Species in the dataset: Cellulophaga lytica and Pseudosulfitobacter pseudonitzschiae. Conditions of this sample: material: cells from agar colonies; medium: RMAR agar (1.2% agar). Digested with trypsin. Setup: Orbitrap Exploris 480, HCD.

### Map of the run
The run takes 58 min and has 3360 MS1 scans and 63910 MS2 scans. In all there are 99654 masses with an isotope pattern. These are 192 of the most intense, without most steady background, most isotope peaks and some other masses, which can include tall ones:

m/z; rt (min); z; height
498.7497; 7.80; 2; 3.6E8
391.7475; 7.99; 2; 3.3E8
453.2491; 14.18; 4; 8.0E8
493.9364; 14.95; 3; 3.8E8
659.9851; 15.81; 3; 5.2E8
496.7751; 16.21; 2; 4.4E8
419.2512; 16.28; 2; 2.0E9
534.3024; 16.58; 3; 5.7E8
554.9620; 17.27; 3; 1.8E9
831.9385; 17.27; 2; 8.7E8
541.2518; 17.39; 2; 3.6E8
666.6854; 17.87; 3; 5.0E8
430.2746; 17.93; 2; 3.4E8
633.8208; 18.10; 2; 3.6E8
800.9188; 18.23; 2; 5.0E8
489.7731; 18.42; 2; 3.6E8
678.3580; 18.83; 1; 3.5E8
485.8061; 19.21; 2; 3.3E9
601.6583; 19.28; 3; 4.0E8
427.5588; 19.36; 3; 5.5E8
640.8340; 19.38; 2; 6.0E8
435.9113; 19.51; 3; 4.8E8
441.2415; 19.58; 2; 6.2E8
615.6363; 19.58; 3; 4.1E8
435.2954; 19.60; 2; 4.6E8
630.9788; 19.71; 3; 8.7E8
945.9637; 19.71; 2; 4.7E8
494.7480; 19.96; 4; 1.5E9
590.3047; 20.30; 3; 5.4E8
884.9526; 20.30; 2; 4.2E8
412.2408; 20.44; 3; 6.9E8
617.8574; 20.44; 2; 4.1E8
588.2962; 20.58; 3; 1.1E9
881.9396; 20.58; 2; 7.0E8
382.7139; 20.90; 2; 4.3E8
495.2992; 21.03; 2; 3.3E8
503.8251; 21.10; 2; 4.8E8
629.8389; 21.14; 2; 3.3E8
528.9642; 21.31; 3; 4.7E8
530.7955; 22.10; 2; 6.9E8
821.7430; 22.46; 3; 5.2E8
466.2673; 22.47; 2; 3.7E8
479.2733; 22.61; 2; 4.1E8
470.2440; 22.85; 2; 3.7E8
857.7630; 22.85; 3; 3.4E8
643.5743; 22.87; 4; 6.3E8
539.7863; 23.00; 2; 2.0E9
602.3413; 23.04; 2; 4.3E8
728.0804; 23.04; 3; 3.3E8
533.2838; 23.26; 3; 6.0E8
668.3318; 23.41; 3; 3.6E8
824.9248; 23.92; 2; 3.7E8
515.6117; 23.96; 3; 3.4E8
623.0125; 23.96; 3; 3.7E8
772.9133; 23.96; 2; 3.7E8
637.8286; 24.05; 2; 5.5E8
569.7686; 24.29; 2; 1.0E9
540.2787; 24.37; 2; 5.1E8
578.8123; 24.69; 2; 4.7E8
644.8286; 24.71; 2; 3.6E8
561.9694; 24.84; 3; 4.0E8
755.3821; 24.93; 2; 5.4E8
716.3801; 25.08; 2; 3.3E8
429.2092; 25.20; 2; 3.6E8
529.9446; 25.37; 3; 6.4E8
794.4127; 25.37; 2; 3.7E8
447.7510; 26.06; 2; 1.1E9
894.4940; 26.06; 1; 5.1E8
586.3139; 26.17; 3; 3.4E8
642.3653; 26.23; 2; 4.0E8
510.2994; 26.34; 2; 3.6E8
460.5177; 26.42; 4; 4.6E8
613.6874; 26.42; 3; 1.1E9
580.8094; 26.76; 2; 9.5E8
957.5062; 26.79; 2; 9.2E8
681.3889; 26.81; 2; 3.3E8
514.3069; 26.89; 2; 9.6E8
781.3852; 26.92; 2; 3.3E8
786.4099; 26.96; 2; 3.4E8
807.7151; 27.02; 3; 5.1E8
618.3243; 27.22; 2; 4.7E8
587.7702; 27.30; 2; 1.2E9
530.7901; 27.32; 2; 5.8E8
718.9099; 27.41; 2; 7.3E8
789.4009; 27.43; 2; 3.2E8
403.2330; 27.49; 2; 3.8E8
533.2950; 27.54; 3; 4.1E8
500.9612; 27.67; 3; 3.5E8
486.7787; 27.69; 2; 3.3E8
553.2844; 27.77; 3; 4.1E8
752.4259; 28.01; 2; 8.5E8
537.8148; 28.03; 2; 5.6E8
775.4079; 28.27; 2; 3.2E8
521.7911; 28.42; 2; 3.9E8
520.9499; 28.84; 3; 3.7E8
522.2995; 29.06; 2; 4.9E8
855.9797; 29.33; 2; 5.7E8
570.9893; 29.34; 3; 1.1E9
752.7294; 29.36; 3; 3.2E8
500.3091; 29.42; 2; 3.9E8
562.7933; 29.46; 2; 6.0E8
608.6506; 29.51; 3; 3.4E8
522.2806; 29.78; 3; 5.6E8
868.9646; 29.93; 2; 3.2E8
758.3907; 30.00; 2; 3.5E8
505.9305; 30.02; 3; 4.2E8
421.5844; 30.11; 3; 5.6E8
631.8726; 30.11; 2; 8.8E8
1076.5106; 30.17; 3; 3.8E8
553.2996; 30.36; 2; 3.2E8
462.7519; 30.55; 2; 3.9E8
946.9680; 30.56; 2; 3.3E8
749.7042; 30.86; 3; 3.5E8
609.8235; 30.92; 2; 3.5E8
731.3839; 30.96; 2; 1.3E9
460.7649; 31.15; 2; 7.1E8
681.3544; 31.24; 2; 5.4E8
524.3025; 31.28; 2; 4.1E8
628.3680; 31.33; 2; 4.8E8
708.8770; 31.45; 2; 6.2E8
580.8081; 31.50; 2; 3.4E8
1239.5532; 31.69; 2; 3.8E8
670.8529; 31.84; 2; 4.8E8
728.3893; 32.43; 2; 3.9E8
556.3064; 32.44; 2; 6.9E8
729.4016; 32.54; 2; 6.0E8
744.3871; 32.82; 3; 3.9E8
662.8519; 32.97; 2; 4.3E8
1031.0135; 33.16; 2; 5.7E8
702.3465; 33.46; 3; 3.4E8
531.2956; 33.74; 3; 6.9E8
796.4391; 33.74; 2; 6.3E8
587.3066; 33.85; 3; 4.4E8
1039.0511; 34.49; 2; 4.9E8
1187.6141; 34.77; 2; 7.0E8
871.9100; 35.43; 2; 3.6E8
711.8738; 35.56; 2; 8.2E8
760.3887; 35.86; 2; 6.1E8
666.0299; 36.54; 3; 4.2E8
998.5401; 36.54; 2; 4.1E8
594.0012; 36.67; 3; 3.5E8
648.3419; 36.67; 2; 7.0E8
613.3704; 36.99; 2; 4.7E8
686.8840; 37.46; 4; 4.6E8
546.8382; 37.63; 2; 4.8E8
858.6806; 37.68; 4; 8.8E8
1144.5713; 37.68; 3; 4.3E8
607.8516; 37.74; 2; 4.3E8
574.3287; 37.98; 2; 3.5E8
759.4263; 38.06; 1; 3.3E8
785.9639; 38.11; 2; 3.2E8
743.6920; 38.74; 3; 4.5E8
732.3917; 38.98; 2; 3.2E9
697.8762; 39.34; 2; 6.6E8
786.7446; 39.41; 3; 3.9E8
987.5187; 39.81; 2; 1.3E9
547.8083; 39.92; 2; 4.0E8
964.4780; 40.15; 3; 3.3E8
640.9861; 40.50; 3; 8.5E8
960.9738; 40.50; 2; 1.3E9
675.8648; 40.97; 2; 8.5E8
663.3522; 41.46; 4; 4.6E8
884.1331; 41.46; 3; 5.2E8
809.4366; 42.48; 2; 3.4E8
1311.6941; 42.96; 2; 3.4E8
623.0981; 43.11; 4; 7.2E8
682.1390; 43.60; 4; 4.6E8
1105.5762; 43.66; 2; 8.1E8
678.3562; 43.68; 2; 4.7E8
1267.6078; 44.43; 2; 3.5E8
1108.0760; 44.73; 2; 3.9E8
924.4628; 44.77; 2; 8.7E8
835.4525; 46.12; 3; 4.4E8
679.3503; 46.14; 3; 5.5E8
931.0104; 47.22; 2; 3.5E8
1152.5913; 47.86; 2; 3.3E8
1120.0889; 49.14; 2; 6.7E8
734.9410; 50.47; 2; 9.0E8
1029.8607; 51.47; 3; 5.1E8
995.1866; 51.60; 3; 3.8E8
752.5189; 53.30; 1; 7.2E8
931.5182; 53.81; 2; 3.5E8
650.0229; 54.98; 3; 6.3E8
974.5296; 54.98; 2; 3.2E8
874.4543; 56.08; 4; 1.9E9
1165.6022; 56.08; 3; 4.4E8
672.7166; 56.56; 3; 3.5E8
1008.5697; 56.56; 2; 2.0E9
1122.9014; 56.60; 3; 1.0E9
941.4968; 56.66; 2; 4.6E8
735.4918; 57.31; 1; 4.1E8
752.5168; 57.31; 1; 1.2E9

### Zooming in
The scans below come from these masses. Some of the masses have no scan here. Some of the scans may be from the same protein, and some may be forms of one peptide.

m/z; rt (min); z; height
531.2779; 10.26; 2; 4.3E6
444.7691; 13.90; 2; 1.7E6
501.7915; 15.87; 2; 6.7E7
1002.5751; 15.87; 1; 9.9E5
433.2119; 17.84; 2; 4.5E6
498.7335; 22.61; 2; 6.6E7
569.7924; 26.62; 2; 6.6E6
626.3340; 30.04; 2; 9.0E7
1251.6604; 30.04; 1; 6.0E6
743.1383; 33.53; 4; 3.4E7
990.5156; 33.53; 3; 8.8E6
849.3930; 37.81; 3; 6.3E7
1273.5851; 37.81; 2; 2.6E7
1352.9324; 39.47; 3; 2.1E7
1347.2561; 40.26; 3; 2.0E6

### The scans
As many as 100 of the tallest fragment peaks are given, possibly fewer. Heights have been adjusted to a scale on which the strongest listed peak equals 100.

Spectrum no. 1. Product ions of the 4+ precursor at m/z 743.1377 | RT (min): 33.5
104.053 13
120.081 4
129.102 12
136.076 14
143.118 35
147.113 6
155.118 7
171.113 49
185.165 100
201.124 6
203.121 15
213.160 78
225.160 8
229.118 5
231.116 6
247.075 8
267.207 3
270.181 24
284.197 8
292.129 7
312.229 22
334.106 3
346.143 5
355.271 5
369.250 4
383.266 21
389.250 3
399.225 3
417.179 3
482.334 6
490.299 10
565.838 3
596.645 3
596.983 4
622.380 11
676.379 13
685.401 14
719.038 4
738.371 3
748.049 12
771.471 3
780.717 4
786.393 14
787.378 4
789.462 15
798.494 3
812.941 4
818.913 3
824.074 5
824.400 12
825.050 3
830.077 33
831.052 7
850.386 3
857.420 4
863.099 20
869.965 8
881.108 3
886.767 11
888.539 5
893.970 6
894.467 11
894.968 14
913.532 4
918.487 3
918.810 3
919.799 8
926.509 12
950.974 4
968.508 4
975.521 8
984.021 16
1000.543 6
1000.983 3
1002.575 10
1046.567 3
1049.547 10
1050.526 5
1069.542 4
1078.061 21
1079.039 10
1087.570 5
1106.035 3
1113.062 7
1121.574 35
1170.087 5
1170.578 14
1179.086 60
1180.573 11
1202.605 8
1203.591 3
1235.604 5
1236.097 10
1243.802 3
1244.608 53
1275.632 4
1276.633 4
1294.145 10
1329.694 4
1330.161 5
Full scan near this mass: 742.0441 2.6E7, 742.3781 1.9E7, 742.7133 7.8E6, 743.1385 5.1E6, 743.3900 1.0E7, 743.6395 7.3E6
Peak annotations: 147.113 [y1 +K], 389.250 [y3 +NK], 490.299 [y4 +T], 676.379 [y5 +W], 789.462 [y6 +L], 888.539 [y7 +V], 1002.575 [y8 +N], 565.838 [y9++ +K], 622.380 [y10++ +L], 812.941 [y13++ +HED], 869.965 [y14++ +N], 926.509 [y15++ +L], 984.021 [y16++ +D], 1049.547 [y17++ +M], 1078.061 [y18++ +G], 719.038 [y18+++], 1121.574 [y19++ +S], 748.049 [y19+++], 1179.086 [y20++ +D], 786.393 [y20+++], 1244.608 [y21++ +M], 830.077 [y21+++], 1294.145 [y22++ +V], 863.099 [y22+++], 886.767 [y23+++ +A], 919.799 [y24+++ +V], 213.160 [b2 +VI], 312.229 [b3 +V], 383.266 [b4 +A], 482.334 [b5 +V], 129.102 [y1-H2O], 975.521 [y16-NH3++], 1069.542 [y18-NH3++], 1113.062 [y19-NH3++], 1170.087 [y20-H2O++], 1170.578 [y20-NH3++], 1235.604 [y21-H2O++], 1236.097 [y21-NH3++], 185.165 [a2], 355.271 [a4], 143.118 [int VA-CO], 171.113 [int VA], 201.124 [int DL-CO], 203.121 [int VM-CO], 229.118 [int DL], 231.116 [int VM], 247.075 [int MD], 270.181 [int VAV], 284.197 [int IVA], 334.106 [int MDS], 346.143 [int VMD], 417.179 [int AVMD], 104.053 [imm M]
Best match: VIVAVMDSGMDLNHEDLKNVLWTNKK, 0.99
Protein: Peptidase S8 and S53 subtilisin kexin sedolisin (Celly_1303, F0RH90)

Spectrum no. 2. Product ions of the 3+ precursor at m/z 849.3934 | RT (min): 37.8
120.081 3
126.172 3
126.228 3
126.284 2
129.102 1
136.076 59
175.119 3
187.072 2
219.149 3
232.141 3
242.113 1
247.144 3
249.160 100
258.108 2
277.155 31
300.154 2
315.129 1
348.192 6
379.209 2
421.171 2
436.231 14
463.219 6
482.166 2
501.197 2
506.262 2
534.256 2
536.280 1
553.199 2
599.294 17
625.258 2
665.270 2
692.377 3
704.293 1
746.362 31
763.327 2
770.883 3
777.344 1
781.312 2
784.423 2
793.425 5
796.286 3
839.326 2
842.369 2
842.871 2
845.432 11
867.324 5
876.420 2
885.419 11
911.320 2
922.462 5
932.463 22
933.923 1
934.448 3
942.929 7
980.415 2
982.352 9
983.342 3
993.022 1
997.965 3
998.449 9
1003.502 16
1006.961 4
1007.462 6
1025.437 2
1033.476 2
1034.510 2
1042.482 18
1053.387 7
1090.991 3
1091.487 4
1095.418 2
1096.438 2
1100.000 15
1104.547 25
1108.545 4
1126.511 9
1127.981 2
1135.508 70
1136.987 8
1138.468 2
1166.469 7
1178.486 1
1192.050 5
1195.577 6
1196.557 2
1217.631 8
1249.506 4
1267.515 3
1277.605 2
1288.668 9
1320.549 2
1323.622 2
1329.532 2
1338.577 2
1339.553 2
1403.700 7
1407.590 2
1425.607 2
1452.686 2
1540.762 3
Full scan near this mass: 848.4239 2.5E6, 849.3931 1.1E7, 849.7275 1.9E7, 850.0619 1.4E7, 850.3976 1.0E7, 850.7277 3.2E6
Peak annotations: 175.119 [y1 +R], 232.141 [y2 +G], 379.209 [y3 +F], 436.231 [y4 +G], 599.294 [y5 +Y], 300.154 [y5++], 746.362 [y6 +F], 845.432 [y7 +V], 932.463 [y8 +S], 1003.502 [y9 +A], 1104.547 [y10 +T], 1217.631 [y11 +L], 1288.668 [y12 +A], 1403.700 [y13 +D], 1540.762 [y14 +H], 770.883 [y14++], 885.419 [y17++ +GGD], 942.929 [y18++ +D], 1006.961 [y19++ +Q], 1042.482 [y20++ +A], 1100.000 [y21++ +D], 1135.508 [y22++ +A], 1192.050 [y23++ +I], 277.155 [b2 +YI], 348.192 [b3 +A], 463.219 [b4 +D], 534.256 [b5 +A], 777.344 [b7 +QD], 1329.532 [b13], 665.270 [b13++], 876.420 [y17-H2O++], 933.923 [y18-H2O++], 998.449 [y19-NH3++], 1033.476 [y20-H2O++], 1090.991 [y21-H2O++], 1091.487 [y21-NH3++], 1126.511 [y22-H2O++], 1425.607 [b14-NH3], 763.327 [b15-H2O++], 842.369 [b17-H2O++], 249.160 [a2], 506.262 [a5], 187.072 [int AD], 219.149 [int VF-CO], 247.144 [int VF], 258.108 [int ADA], 315.129 [int DAQ], 120.081 [imm F], 136.076 [imm Y], 842.871 [b17-H2O++ isotope], 1007.462 [y19++ isotope]
Best match: YIADAQDGGDHDALTASVFYGFGR, 0.99
Protein: TonB-dependent receptor plug (Celly_1082, F0REV6)

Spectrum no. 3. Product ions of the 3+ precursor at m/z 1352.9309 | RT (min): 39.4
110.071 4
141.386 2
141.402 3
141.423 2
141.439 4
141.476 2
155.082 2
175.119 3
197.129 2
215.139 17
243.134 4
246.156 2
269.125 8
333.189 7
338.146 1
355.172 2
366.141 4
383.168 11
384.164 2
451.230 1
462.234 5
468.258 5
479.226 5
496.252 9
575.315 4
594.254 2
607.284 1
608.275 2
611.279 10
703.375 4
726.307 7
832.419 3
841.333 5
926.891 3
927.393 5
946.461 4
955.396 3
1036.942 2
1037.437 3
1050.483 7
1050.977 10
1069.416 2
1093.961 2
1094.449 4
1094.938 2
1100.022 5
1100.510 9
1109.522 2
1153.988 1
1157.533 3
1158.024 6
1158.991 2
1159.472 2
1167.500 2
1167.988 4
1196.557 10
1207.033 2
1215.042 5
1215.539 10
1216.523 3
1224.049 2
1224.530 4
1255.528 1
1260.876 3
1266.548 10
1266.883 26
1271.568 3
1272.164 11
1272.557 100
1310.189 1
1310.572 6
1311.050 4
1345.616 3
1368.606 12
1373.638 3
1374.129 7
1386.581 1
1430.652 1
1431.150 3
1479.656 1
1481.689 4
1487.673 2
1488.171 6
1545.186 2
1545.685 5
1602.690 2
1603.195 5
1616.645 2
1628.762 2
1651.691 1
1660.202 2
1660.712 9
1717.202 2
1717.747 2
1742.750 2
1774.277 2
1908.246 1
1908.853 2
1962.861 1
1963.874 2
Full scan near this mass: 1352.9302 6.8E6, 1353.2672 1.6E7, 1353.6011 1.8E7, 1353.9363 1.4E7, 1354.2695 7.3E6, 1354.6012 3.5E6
Peak annotations: 175.119 [y1 +R], 246.156 [y2 +A], 333.189 [y3 +S], 462.234 [y4 +E], 575.315 [y5 +L], 703.375 [y6 +Q], 832.419 [y7 +E], 946.461 [y8 +N], 1109.522 [y9 +Y], 1196.557 [y10 +S], 1368.606 [y12 +GD], 1481.689 [y13 +L], 1628.762 [y14 +F], 1962.861 [y17 +GYN], 1050.483 [y18++ +H], 1100.022 [y19++ +V], 1157.533 [y20++ +D], 1271.568 [y22++ +ID], 1373.638 [y24++ +GF], 1430.652 [y25++ +N], 1487.673 [y26++ +N], 1545.186 [y27++ +D], 1602.690 [y28++ +D], 1660.202 [y29++ +D], 243.134 [b2 +EI], 1651.691 [y29-NH3++], 607.284 [b6-H2O], 608.275 [b6-NH3], 215.139 [a2], 269.125 [int PGN], 383.168 [int PGNN], 496.252 [int PGNNI], 611.279 [int PGNNID], 110.071 [imm H], 1050.977 [y18++ isotope], 1374.129 [y24++ isotope], 1431.150 [y25++ isotope], 1488.171 [y26++ isotope], 1545.685 [y27++ isotope], 1603.195 [y28++ isotope], 1660.712 [y29++ isotope], 1963.874 [y17 isotope]
Best match: EIPGNNIDDDNNGFIDDVHGYNFLGDSYNEQLESAR, 0.99
Protein: Peptidase S8 and S53 subtilisin kexin sedolisin (Celly_1303, F0RH90)

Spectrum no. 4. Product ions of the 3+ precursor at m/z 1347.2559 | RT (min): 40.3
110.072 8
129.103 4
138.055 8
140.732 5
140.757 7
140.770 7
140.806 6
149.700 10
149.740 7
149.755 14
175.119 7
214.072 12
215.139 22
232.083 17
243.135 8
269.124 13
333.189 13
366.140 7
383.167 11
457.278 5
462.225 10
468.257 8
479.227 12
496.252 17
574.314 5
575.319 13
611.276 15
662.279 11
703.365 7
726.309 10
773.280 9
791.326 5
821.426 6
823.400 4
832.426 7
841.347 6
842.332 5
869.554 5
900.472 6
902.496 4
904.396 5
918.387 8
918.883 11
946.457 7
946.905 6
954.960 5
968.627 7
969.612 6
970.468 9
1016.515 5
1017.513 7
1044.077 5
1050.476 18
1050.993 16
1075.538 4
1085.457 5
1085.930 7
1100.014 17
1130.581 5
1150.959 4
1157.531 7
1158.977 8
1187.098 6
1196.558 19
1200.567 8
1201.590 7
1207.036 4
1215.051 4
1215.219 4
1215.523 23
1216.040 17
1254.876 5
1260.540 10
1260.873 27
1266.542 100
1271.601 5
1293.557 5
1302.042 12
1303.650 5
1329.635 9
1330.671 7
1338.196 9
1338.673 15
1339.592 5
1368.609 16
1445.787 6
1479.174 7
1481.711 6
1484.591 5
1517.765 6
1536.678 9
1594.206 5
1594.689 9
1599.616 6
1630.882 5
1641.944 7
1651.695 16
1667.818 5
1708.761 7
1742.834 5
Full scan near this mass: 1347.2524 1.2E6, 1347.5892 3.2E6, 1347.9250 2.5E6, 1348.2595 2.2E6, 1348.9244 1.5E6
Peak annotations: 175.119 [y1 +R], 333.189 [y3 +SA], 462.225 [y4 +E], 575.319 [y5 +L], 703.365 [y6 +Q], 832.426 [y7 +E], 946.457 [y8 +N], 1196.558 [y10 +SY], 1368.609 [y12 +GD], 1481.711 [y13 +L], 1050.476 [y18++], 1100.014 [y19++ +V], 1157.531 [y20++ +D], 1215.051 [y21++ +D], 1271.601 [y22++ +I], 1479.174 [y26++], 1536.678 [y27++ +D], 1594.206 [y28++ +D], 1651.695 [y29++ +D], 243.135 [b2 +EI], 1293.557 [y11-H2O], 1594.689 [b15-NH3], 215.139 [a2], 269.124 [int PGN], 383.167 [int PGNN], 496.252 [int PGNNI], 110.072 [imm H]
Best match: EIPGNNIDDDN[Ammonia-loss]NGFIDDVHGYNFLGDSYNEQLESAR, 0.35 or EIPGNNIDDDNN[Ammonia-loss]GFIDDVHGYNFLGDSYNEQLESAR, 0.35
Positional isomers that this scan does not fully resolve.
Protein: Peptidase S8 and S53 subtilisin kexin sedolisin (Celly_1303, F0RH90), if the peptide is right

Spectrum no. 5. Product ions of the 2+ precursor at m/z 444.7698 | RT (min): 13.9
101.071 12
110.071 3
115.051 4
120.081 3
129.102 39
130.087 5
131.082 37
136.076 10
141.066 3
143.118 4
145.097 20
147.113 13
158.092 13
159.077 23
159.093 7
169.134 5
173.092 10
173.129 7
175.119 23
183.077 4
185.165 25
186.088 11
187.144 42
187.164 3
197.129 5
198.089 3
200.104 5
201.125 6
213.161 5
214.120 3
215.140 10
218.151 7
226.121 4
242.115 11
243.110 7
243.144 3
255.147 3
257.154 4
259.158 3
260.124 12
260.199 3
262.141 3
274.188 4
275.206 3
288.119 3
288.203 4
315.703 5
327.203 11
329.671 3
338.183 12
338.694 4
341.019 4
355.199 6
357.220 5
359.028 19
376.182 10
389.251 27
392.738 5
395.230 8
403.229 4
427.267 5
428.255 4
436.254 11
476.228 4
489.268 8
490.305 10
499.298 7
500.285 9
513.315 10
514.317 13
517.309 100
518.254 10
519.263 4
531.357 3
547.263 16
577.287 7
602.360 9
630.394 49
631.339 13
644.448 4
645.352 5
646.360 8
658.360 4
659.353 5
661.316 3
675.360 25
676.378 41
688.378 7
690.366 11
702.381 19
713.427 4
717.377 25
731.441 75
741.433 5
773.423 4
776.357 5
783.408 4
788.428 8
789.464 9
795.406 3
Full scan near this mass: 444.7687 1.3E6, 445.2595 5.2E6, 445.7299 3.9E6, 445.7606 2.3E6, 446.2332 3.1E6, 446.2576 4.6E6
Relative to scan 1, the neutral mass is about 2081.00 Da lighter. Shared peaks include that scan's b2, y1, y3, y4, y5 and y6.
Peak annotations: 147.113 [y1 +K], 275.206 [y2 +K], 389.251 [y3 +N], 490.305 [y4 +T], 676.378 [y5 +W], 338.694 [y5++], 789.464 [y6 +L], 395.230 [y6++], 213.161 [b2 +VL], 500.285 [b4 +WT], 129.102 [y1-H2O], 130.087 [y1-NH3], 658.360 [y5-H2O], 659.353 [y5-NH3], 185.165 [a2], 436.254 [precursor-NH3++], 159.093 [imm W]
Best match: VLWTNKK, 0.99
Protein: Peptidase S8 and S53 subtilisin kexin sedolisin (Celly_1303, F0RH90)

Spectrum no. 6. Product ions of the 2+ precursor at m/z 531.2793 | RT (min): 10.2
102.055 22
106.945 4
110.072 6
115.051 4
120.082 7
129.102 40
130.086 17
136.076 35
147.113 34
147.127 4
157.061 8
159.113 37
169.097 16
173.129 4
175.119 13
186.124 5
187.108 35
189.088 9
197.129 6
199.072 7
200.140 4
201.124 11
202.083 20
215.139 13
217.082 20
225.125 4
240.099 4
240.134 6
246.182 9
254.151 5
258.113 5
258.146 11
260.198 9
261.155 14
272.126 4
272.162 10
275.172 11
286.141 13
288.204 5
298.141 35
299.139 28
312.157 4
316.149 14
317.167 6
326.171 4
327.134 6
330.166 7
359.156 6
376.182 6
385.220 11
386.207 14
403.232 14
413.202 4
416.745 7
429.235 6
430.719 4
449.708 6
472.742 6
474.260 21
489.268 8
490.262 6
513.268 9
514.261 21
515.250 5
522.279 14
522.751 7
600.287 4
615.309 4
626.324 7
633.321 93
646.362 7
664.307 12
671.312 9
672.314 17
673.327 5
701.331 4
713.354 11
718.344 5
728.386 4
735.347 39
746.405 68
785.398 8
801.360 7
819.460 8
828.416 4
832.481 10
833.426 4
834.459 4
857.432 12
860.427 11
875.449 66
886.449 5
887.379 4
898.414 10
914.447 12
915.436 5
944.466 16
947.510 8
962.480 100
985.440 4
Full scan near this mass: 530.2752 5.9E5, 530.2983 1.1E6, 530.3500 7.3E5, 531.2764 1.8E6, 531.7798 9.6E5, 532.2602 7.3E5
Peak annotations: 147.113 [y1 +K], 275.172 [y2 +Q], 403.232 [y3 +Q], 633.321 [y5 +TE], 317.167 [y5++], 746.405 [y6 +L], 875.449 [y7 +E], 962.480 [y8 +S], 187.108 [b2 +VS], 316.149 [b3 +E], 429.235 [b4 +L], 915.436 [b8], 129.102 [y1-H2O], 130.086 [y1-NH3], 258.146 [y2-NH3], 385.220 [y3-H2O], 386.207 [y3-NH3], 514.261 [y4-H2O], 515.250 [y4-NH3], 615.309 [y5-H2O], 857.432 [y7-H2O], 944.466 [y8-H2O], 472.742 [y8-H2O++], 169.097 [b2-H2O], 298.141 [b3-H2O], 898.414 [b8-NH3], 159.113 [a2], 189.088 [int SE-CO], 197.129 [int LT-H2O], 199.072 [int SE-H2O], 215.139 [int LT], 217.082 [int SE], 312.157 [int SEL-H2O], 330.166 [int SEL], 359.156 [int TEQ], 102.055 [imm E]
Best match: VSELTEQQK, 0.99
Protein: Peptidase S8 and S53 subtilisin kexin sedolisin (Celly_1303, F0RH90)

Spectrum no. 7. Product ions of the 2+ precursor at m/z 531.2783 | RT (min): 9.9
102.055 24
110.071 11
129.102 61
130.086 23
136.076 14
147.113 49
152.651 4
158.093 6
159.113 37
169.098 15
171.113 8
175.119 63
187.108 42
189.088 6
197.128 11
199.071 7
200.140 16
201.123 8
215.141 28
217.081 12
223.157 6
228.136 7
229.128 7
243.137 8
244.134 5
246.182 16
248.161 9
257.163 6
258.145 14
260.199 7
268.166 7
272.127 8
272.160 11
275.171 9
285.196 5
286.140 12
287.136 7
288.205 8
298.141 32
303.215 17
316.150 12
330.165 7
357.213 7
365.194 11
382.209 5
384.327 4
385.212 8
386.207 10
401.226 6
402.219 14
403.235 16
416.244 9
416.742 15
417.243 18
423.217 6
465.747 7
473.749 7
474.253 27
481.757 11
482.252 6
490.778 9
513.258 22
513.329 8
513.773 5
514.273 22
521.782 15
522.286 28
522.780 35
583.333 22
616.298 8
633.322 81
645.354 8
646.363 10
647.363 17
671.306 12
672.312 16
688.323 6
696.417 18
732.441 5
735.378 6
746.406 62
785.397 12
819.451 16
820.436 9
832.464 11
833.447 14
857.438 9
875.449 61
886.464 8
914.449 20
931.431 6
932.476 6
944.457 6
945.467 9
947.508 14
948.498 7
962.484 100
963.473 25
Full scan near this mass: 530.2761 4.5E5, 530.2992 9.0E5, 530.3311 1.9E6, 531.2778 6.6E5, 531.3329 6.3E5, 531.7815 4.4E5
The same precursor as scan 6 and at about the same time. Recurring here: that scan's b3, y1, y2, y3, y5, y6, y7 and y8.
Peak annotations: 147.113 [y1 +K], 275.171 [y2 +Q], 403.235 [y3 +Q], 633.322 [y5 +TE], 746.406 [y6 +L], 875.449 [y7 +E], 962.484 [y8 +S], 187.108 [b2 +VS], 316.150 [b3 +E], 129.102 [y1-H2O], 130.086 [y1-NH3], 257.163 [y2-H2O], 258.145 [y2-NH3], 386.207 [y3-NH3], 616.298 [y5-NH3], 365.194 [y6-NH3++], 857.438 [y7-H2O], 944.457 [y8-H2O], 945.467 [y8-NH3], 169.098 [b2-H2O], 298.141 [b3-H2O], 159.113 [a2], 330.165 [int SEL], 102.055 [imm E]
Best match: VSELTEQQK, 0.99
Protein: Peptidase S8 and S53 subtilisin kexin sedolisin (Celly_1303, F0RH90)

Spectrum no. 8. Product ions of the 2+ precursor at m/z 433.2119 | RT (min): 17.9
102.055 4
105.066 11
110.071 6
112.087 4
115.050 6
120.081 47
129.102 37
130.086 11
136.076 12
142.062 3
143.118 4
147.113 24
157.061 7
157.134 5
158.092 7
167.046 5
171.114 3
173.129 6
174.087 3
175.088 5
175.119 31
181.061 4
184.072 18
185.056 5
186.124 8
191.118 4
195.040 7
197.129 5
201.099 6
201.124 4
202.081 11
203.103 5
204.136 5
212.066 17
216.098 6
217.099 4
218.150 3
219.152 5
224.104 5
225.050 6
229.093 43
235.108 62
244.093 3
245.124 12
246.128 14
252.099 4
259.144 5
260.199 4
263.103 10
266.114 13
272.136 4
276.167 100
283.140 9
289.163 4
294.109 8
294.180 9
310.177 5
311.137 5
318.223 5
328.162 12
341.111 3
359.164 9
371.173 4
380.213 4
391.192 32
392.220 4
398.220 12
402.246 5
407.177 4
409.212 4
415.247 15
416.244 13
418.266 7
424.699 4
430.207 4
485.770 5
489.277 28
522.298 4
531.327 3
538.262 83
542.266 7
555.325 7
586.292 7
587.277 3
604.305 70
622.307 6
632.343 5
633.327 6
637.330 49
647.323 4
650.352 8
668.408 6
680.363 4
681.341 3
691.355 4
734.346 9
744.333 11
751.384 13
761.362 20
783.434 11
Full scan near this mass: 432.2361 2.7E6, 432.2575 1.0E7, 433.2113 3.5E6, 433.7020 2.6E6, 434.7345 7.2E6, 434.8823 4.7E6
Peak annotations: 175.119 [y1 +R], 276.167 [y2 +T], 391.192 [y3 +D], 538.262 [y4 +F], 637.330 [y5 +V], 229.093 [b2 +NN], 328.162 [b3 +V], 158.092 [y1-NH3], 734.346 [y6-NH3], 212.066 [b2-NH3], 311.137 [b3-NH3], 201.099 [a2], 424.699 [precursor-NH3++], 112.087 [imm R-NH3], 120.081 [imm F]
Best match: NNVFDTR, 0.99
Protein: TonB-dependent receptor plug (Celly_1082, F0REV6)

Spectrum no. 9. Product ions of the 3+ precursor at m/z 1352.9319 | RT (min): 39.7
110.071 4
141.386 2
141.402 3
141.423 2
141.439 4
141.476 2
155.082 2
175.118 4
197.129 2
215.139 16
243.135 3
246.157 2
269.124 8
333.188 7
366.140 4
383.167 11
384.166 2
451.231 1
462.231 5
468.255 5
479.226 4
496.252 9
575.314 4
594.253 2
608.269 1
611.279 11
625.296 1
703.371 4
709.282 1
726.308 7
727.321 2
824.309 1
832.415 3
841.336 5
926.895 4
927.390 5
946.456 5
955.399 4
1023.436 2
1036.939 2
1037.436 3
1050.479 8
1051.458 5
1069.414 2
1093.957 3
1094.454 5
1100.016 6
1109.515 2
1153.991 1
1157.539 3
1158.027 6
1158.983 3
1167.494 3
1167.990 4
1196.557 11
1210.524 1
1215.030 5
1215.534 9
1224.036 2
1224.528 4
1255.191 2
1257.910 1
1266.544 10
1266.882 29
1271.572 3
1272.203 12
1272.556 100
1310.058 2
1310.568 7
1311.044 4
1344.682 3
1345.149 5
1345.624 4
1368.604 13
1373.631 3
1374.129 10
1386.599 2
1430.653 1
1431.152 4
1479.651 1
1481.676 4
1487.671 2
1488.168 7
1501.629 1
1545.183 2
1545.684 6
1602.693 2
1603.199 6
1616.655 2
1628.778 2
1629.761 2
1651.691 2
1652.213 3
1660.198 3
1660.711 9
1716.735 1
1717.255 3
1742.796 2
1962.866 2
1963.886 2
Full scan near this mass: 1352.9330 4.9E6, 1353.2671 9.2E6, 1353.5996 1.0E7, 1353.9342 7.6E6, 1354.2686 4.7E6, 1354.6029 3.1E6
Same precursor as scan 3 and at about the same time. The peaks in common include that scan's y19++, y20++, y22++, y25++, y26++, y27++, y28++ and y29++.
Peak annotations: 175.118 [y1 +R], 246.157 [y2 +A], 333.188 [y3 +S], 462.231 [y4 +E], 575.314 [y5 +L], 703.371 [y6 +Q], 832.415 [y7 +E], 946.456 [y8 +N], 1109.515 [y9 +Y], 1196.557 [y10 +S], 1368.604 [y12 +GD], 1481.676 [y13 +L], 1628.778 [y14 +F], 1742.796 [y15 +N], 1962.866 [y17 +GY], 1050.479 [y18++ +H], 1100.016 [y19++ +V], 1157.539 [y20++ +D], 1271.572 [y22++ +ID], 1430.653 [y25++ +NGF], 1487.671 [y26++ +N], 1545.183 [y27++ +D], 1602.693 [y28++ +D], 1660.198 [y29++ +D], 1716.735 [y30++ +I], 243.135 [b2 +EI], 625.296 [b6], 1215.030 [b22++], 1373.631 [b25++ +FLG], 1651.691 [y29-NH3++], 608.269 [b6-NH3], 215.139 [a2], 269.124 [int PGN], 383.167 [int PGNN], 496.252 [int PGNNI], 611.279 [int PGNNID], 110.071 [imm H], 1215.534 [b22++ isotope], 1374.129 [b25++ isotope], 1431.152 [y25++ isotope], 1488.168 [y26++ isotope], 1545.684 [y27++ isotope], 1603.199 [y28++ isotope], 1660.711 [y29++ isotope]
Best match: EIPGNNIDDDNNGFIDDVHGYNFLGDSYNEQLESAR, 0.99
Protein: Peptidase S8 and S53 subtilisin kexin sedolisin (Celly_1303, F0RH90)

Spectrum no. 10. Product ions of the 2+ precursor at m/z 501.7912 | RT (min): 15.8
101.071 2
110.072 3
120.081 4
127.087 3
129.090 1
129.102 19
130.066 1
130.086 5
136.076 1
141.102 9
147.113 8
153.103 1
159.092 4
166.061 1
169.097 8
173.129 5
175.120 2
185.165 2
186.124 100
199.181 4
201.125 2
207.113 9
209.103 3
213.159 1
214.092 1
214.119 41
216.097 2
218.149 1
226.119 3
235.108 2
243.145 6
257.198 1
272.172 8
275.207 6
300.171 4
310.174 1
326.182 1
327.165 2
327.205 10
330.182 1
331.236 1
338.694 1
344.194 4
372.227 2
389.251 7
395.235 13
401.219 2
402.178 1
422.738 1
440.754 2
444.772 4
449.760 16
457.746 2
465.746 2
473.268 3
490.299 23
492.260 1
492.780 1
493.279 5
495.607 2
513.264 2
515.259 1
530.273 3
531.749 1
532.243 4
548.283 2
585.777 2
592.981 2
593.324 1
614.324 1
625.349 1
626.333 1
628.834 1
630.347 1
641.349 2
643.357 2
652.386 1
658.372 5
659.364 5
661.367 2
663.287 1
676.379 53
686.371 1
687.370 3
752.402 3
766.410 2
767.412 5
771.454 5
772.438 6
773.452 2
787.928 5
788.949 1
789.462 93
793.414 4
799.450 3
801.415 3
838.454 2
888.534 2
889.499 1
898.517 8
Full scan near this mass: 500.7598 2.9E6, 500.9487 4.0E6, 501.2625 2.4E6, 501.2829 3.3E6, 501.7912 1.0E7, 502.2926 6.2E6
Against scan 5, the neutral mass is about 114.04 Da heavier. Shared peaks include that scan's y1, y2, y3, y4, y5, y5++, y6 and y6++. Moved by the same mass: that scan's b2 to 327.205 (b3 here), b4 to 614.324 (b5 here).
Peak annotations: 147.113 [y1 +K], 275.207 [y2 +K], 389.251 [y3 +N], 490.299 [y4 +T], 676.379 [y5 +W], 338.694 [y5++], 789.462 [y6 +L], 395.235 [y6++], 888.534 [y7 +V], 444.772 [y7++], 214.119 [b2 +NV], 327.205 [b3 +L], 614.324 [b5 +WT], 129.102 [y1-H2O], 130.086 [y1-NH3], 257.198 [y2-H2O], 372.227 [y3-NH3], 473.268 [y4-NH3], 658.372 [y5-H2O], 330.182 [y5-NH3++], 771.454 [y6-H2O], 772.438 [y6-NH3], 310.174 [b3-NH3], 838.454 [b7-H2O], 186.124 [a2], 492.780 [precursor-H2O++], 493.279 [precursor-NH3++], 185.165 [int VL-CO], 213.159 [int VL], 216.097 [int TN], 243.145 [int NK], 300.171 [int LW], 326.182 [int TNK-H2O], 344.194 [int TNK], 401.219 [int LWT], 402.178 [int WTN], 515.259 [int LWTN], 530.273 [int WTNK], 159.092 [imm W]
Best match: NVLWTNKK, 0.99
Protein: Peptidase S8 and S53 subtilisin kexin sedolisin (Celly_1303, F0RH90)

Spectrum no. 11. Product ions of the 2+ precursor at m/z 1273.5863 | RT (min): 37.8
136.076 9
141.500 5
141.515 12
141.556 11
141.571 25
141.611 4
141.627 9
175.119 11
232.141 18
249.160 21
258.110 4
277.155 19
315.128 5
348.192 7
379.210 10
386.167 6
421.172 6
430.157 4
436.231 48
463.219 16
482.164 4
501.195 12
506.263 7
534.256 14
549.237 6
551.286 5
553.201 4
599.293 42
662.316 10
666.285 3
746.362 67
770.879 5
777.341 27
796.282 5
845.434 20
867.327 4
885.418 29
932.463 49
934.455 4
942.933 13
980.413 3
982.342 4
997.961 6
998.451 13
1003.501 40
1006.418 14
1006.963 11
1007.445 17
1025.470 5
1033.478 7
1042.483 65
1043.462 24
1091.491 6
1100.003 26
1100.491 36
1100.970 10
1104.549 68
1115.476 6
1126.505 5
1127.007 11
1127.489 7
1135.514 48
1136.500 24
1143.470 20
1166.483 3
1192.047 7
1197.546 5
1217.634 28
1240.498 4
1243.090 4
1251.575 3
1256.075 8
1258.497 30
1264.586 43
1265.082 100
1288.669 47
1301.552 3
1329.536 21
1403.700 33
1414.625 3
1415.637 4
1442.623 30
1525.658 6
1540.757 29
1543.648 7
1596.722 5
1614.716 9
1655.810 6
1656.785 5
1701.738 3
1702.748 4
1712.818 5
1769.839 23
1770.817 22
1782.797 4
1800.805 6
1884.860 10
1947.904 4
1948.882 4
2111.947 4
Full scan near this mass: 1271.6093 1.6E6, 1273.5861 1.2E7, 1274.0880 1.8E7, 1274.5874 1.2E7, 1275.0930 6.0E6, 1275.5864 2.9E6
Same neutral mass as scan 2, at another charge and at about the same time. Shared peaks include that scan's y14++, y17++, y18++, y19++, y20++, y21++, y22++ and y23++.
Peak annotations: 175.119 [y1 +R], 232.141 [y2 +G], 379.210 [y3 +F], 436.231 [y4 +G], 599.293 [y5 +Y], 746.362 [y6 +F], 845.434 [y7 +V], 932.463 [y8 +S], 1003.501 [y9 +A], 1104.549 [y10 +T], 1217.634 [y11 +L], 1288.669 [y12 +A], 1403.700 [y13 +D], 1540.757 [y14 +H], 770.879 [y14++], 1712.818 [y16 +GD], 1769.839 [y17 +G], 885.418 [y17++], 1884.860 [y18 +D], 942.933 [y18++], 1006.963 [y19++ +Q], 1042.483 [y20++ +A], 1100.003 [y21++ +D], 1135.514 [y22++ +A], 1192.047 [y23++ +I], 277.155 [b2 +YI], 348.192 [b3 +A], 463.219 [b4 +D], 534.256 [b5 +A], 662.316 [b6 +Q], 777.341 [b7 +D], 1006.418 [b10 +GGD], 1143.470 [b11 +H], 1258.497 [b12 +D], 1329.536 [b13 +A], 1442.623 [b14 +L], 1614.716 [b16 +TA], 1701.738 [b17 +S], 1800.805 [b18 +V], 997.961 [y19-H2O++], 998.451 [y19-NH3++], 1033.478 [y20-H2O++], 1091.491 [y21-NH3++], 1126.505 [y22-H2O++], 1127.007 [y22-NH3++], 1240.498 [b12-H2O], 1525.658 [b15-H2O], 1782.797 [b18-H2O], 249.160 [a2], 506.263 [a5], 1115.476 [a11], 1414.625 [a14], 1264.586 [precursor-H2O++], 1265.082 [precursor-NH3++], 258.110 [int ADA], 315.128 [int DAQ], 386.167 [int ADAQ], 430.157 [int DAQD], 136.076 [imm Y], 1415.637 [a14 isotope], 1702.748 [b17 isotope]
Best match: YIADAQDGGDHDALTASVFYGFGR, 0.99
Protein: TonB-dependent receptor plug (Celly_1082, F0REV6)

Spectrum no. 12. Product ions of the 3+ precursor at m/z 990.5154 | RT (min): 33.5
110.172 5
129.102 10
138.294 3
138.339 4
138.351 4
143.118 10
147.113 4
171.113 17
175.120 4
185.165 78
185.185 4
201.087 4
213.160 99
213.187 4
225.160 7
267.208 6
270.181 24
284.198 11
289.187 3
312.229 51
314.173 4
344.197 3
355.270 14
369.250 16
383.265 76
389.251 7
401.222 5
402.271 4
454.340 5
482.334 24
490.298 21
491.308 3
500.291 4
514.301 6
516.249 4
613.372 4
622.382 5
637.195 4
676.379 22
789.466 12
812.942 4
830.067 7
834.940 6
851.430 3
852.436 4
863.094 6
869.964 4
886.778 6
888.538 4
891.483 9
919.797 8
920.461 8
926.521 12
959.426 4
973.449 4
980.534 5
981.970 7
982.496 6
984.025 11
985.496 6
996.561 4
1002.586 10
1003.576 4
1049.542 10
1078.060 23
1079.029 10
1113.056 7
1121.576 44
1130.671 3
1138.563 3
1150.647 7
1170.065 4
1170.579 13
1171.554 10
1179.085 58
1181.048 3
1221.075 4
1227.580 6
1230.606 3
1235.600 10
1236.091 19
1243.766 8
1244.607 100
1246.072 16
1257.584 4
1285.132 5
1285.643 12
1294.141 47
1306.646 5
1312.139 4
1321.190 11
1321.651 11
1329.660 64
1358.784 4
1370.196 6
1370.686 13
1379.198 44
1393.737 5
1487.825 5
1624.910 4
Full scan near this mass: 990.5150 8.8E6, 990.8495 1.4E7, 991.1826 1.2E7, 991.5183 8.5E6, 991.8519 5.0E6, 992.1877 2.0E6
Same neutral mass as scan 1, at another charge and at about the same time. Shared peaks include that scan's y17++, y18++, y19++, y20++, y21++, y22++, y23+++ and y24+++.
Peak annotations: 147.113 [y1 +K], 389.251 [y3 +NK], 490.298 [y4 +T], 676.379 [y5 +W], 789.466 [y6 +L], 888.538 [y7 +V], 1002.586 [y8 +N], 1130.671 [y9 +K], 1243.766 [y10 +L], 622.382 [y10++], 1358.784 [y11 +D], 1487.825 [y12 +E], 1624.910 [y13 +H], 812.942 [y13++], 869.964 [y14++ +N], 926.521 [y15++ +L], 984.025 [y16++ +D], 1049.542 [y17++ +M], 1078.060 [y18++ +G], 1121.576 [y19++ +S], 1179.085 [y20++ +D], 1244.607 [y21++ +M], 1294.141 [y22++ +V], 1329.660 [y23++ +A], 886.778 [y23+++], 1379.198 [y24++ +V], 919.797 [y24+++], 213.160 [b2 +VI], 312.229 [b3 +V], 383.265 [b4 +A], 482.334 [b5 +V], 613.372 [b6 +M], 129.102 [y1-H2O], 1113.056 [y19-NH3++], 1170.065 [y20-H2O++], 1170.579 [y20-NH3++], 1235.600 [y21-H2O++], 1236.091 [y21-NH3++], 1285.132 [y22-H2O++], 1285.643 [y22-NH3++], 1370.196 [y24-H2O++], 1370.686 [y24-NH3++], 985.496 [b10-H2O], 1138.563 [b21-H2O++], 185.165 [a2], 355.270 [a4], 454.340 [a5], 143.118 [int VA-CO], 171.113 [int VA], 270.181 [int VAV], 284.198 [int IVA], 401.222 [int LWT], 500.291 [int VLWT]
Best match: VIVAVMDSGMDLNHEDLKNVLWTNKK, 0.99
Protein: Peptidase S8 and S53 subtilisin kexin sedolisin (Celly_1303, F0RH90)

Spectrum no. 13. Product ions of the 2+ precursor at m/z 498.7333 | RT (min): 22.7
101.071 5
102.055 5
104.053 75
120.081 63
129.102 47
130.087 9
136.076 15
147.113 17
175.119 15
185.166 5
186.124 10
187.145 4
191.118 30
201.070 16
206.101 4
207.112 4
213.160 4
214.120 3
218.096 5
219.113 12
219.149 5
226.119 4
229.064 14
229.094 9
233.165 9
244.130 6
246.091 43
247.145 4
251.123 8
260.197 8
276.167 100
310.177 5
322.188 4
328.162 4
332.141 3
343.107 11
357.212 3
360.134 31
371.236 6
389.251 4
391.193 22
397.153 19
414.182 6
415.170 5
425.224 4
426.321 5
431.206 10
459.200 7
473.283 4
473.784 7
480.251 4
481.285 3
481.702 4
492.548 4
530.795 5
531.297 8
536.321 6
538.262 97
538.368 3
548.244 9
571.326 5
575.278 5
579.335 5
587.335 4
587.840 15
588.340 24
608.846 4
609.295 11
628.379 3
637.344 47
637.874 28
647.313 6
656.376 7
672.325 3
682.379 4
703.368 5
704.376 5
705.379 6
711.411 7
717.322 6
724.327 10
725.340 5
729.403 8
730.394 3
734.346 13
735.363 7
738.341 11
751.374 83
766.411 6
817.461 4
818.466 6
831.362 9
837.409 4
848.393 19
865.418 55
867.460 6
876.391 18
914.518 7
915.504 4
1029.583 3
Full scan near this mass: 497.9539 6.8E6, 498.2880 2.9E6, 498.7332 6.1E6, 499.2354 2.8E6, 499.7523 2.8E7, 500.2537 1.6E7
Relative to scan 8, this peptide measures about 131.04 Da heavier. Shared peaks include scan 8's y1, y2, y3 and y4. Shifted by that mass: that scan's b2 to 360.134 (b3 here), b3 to 459.200 (b4 here).
Peak annotations: 175.119 [y1 +R], 276.167 [y2 +T], 391.193 [y3 +D], 538.262 [y4 +F], 751.374 [y6 +NV], 865.418 [y7 +N], 246.091 [b2 +MN], 360.134 [b3 +N], 459.200 [b4 +V], 734.346 [y6-NH3], 848.393 [y7-NH3], 229.064 [b2-NH3], 343.107 [b3-NH3], 218.096 [a2], 332.141 [a3], 431.206 [a4], 186.124 [int NV-CO], 214.120 [int NV], 219.149 [int VF-CO], 229.094 [int NN], 247.145 [int VF], 328.162 [int NNV], 104.053 [imm M], 120.081 [imm F]
Best match: MNNVFDTR, 0.99
Protein: TonB-dependent receptor plug (Celly_1082, F0REV6)

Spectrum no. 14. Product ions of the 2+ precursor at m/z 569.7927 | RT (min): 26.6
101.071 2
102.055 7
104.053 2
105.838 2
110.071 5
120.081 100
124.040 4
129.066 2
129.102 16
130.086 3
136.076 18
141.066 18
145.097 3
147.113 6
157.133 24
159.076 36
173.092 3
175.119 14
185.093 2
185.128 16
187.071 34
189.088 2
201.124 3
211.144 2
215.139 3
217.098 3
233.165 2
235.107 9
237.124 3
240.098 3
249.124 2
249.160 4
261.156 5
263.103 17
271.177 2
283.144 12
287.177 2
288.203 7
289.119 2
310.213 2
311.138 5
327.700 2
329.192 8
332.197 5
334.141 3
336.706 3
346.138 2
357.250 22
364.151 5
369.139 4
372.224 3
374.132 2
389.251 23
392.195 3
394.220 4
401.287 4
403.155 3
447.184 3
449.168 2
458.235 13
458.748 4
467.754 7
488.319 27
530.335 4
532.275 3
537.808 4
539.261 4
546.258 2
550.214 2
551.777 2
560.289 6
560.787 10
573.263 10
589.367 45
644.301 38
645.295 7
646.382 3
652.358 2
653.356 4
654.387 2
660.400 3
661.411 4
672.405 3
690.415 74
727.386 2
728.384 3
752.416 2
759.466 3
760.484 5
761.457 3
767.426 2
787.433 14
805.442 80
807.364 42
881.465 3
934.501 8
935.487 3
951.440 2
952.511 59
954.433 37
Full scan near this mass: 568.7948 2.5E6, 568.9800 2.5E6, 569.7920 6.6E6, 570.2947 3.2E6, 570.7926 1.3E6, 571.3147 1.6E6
Peak annotations: 175.119 [y1 +R], 288.203 [y2 +L], 389.251 [y3 +T], 488.319 [y4 +V], 589.367 [y5 +T], 690.415 [y6 +T], 805.442 [y7 +D], 952.511 [y8 +F], 187.071 [b2 +GE], 334.141 [b3 +F], 449.168 [b4 +D], 550.214 [b5 +T], 271.177 [y2-NH3], 372.224 [y3-NH3], 672.405 [y6-H2O], 336.706 [y6-H2O++], 787.433 [y7-H2O], 394.220 [y7-H2O++], 934.501 [y8-H2O], 935.487 [y8-NH3], 467.754 [y8-H2O++], 532.275 [y9-H2O++], 159.076 [a2], 560.787 [precursor-H2O++], 201.124 [int TV], 215.139 [int TL], 235.107 [int FD-CO], 263.103 [int FD], 346.138 [int FDT-H2O], 364.151 [int FDT], 102.055 [imm E], 120.081 [imm F]
Best match: GEFDTTVTLR, 0.99
Protein: TonB-dependent receptor plug (Celly_1082, F0REV6)

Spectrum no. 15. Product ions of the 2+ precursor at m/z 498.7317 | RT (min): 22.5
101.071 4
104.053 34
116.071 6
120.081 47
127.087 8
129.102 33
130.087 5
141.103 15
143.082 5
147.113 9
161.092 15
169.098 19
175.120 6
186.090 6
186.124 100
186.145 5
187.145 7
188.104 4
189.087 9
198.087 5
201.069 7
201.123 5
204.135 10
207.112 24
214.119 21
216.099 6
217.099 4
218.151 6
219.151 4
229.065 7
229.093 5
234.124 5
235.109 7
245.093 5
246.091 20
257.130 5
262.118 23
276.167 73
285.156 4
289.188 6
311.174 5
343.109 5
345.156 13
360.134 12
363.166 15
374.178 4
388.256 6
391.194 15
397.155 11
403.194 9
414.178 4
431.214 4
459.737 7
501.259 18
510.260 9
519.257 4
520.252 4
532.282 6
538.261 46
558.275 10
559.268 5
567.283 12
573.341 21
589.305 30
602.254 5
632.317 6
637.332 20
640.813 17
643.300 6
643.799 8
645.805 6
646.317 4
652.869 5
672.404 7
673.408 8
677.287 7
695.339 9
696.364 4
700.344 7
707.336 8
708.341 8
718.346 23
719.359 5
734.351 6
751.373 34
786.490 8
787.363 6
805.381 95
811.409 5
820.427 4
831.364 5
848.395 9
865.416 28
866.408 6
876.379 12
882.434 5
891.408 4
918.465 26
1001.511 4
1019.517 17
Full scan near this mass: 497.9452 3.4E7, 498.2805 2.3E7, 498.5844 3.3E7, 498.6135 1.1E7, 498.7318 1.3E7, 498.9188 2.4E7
Same precursor as scan 13 and at about the same time. Shared peaks include scan 13's b2, b3, y1, y2, y3, y4, y6 and y7.
Peak annotations: 175.120 [y1 +R], 276.167 [y2 +T], 391.194 [y3 +D], 538.261 [y4 +F], 637.332 [y5 +V], 751.373 [y6 +N], 865.416 [y7 +N], 246.091 [b2 +MN], 360.134 [b3 +N], 520.252 [y4-H2O], 734.351 [y6-NH3], 848.395 [y7-NH3], 229.065 [b2-NH3], 343.109 [b3-NH3], 104.053 [imm M], 120.081 [imm F]
Best match: MNNVFDTR, 0.99
Protein: TonB-dependent receptor plug (Celly_1082, F0REV6)
Probably mixed in: NVFNTISEGGRDGK [z=3] - 147.113 [y1], 204.135 [y2], 214.119 [b2], 532.282 [y5], 589.305 [y6], 718.346 [y7], 805.381 [y8], 918.465 [y9], 1019.517 [y10]

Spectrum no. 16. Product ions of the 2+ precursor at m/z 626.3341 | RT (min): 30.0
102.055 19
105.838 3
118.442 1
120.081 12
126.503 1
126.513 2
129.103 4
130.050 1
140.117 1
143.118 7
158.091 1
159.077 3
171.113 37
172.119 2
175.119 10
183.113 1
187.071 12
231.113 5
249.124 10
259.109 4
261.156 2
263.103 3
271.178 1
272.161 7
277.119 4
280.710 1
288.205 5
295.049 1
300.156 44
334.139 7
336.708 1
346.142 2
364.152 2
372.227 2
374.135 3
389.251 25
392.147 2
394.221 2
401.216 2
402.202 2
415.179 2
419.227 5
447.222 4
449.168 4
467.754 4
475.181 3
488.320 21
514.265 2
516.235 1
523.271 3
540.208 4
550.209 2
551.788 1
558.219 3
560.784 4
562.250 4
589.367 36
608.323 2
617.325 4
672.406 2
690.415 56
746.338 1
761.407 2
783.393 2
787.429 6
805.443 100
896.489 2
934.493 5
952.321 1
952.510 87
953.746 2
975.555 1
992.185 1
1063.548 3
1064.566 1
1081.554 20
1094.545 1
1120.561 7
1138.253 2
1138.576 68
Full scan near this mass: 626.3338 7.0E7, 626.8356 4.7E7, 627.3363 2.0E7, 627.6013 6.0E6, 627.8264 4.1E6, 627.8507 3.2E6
Compared with scan 14, this peptide measures about 113.08 Da heavier. The peaks in common include that scan's y1, y2, y3, y4, y5, y6, y7 and y8. Moved by the same mass: that scan's b2 to 300.156 (b3 here), b3 to 447.222 (b4 here), b4 to 562.250 (b5 here).
Peak annotations: 175.119 [y1 +R], 288.205 [y2 +L], 389.251 [y3 +T], 488.320 [y4 +V], 589.367 [y5 +T], 690.415 [y6 +T], 805.443 [y7 +D], 952.510 [y8 +F], 1081.554 [y9 +E], 1138.576 [y10 +G], 171.113 [b2 +LG], 300.156 [b3 +E], 447.222 [b4 +F], 562.250 [b5 +D], 158.091 [y1-NH3], 271.178 [y2-NH3], 372.227 [y3-NH3], 672.406 [y6-H2O], 336.708 [y6-H2O++], 787.429 [y7-H2O], 394.221 [y7-H2O++], 934.493 [y8-H2O], 467.754 [y8-H2O++], 1063.548 [y9-H2O], 1120.561 [y10-H2O], 560.784 [y10-H2O++], 746.338 [b7-H2O], 143.118 [a2], 272.161 [a3], 419.227 [a4], 617.325 [precursor-H2O++], 159.077 [int GE-CO], 187.071 [int GE], 249.124 [int EF-CO], 259.109 [int EF-H2O], 263.103 [int FD], 277.119 [int EF], 334.139 [int GEF], 346.142 [int FDT-H2O], 364.152 [int FDT], 374.135 [int EFD-H2O], 392.147 [int EFD], 449.168 [int GEFD], 102.055 [imm E], 120.081 [imm F]
Best match: LGEFDTTVTLR, 0.99
Protein: TonB-dependent receptor plug (Celly_1082, F0REV6)

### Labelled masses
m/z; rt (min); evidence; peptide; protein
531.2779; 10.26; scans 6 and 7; VSELTEQQK; Peptidase S8 and S53 subtilisin kexin sedolisin (F0RH90)
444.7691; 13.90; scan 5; VLWTNKK; Peptidase S8 and S53 subtilisin kexin sedolisin (F0RH90)
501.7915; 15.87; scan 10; NVLWTNKK; Peptidase S8 and S53 subtilisin kexin sedolisin (F0RH90)
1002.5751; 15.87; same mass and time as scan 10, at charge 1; NVLWTNKK; Peptidase S8 and S53 subtilisin kexin sedolisin (F0RH90)
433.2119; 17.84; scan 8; NNVFDTR; TonB-dependent receptor plug (F0REV6)
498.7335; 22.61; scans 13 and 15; MNNVFDTR; TonB-dependent receptor plug (F0REV6)
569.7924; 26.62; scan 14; GEFDTTVTLR; TonB-dependent receptor plug (F0REV6)
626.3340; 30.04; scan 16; LGEFDTTVTLR; TonB-dependent receptor plug (F0REV6)
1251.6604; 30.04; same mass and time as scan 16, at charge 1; LGEFDTTVTLR; TonB-dependent receptor plug (F0REV6)
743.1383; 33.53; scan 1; VIVAVMDSGMDLNHEDLKNVLWTNKK; Peptidase S8 and S53 subtilisin kexin sedolisin (F0RH90)
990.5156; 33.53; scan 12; VIVAVMDSGMDLNHEDLKNVLWTNKK; Peptidase S8 and S53 subtilisin kexin sedolisin (F0RH90)
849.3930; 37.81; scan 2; YIADAQDGGDHDALTASVFYGFGR; TonB-dependent receptor plug (F0REV6)
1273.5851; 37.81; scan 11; YIADAQDGGDHDALTASVFYGFGR; TonB-dependent receptor plug (F0REV6)
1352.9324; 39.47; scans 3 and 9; EIPGNNIDDDNNGFIDDVHGYNFLGDSYNEQLESAR; Peptidase S8 and S53 subtilisin kexin sedolisin (F0RH90)
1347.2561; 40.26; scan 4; EIPGNNIDDDN[Ammonia-loss]NGFIDDVHGYNFLGDSYNEQLESAR (only a guess); Peptidase S8 and S53 subtilisin kexin sedolisin (F0RH90), if the peptide is right

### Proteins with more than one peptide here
- Scans 1, 3, 5, 6, 7, 9, 10 and 12: 5 peptides of Peptidase S8 and S53 subtilisin kexin sedolisin (Celly_1303, F0RH90). These scans cover residues 43-51 and 85-146 of its 546 residues. Scan 4 may belong here too.
- Scans 2, 8, 11, 13, 14, 15 and 16: 5 peptides of TonB-dependent receptor plug (Celly_1082, F0REV6). These scans cover residues 791-833 of its 843 residues.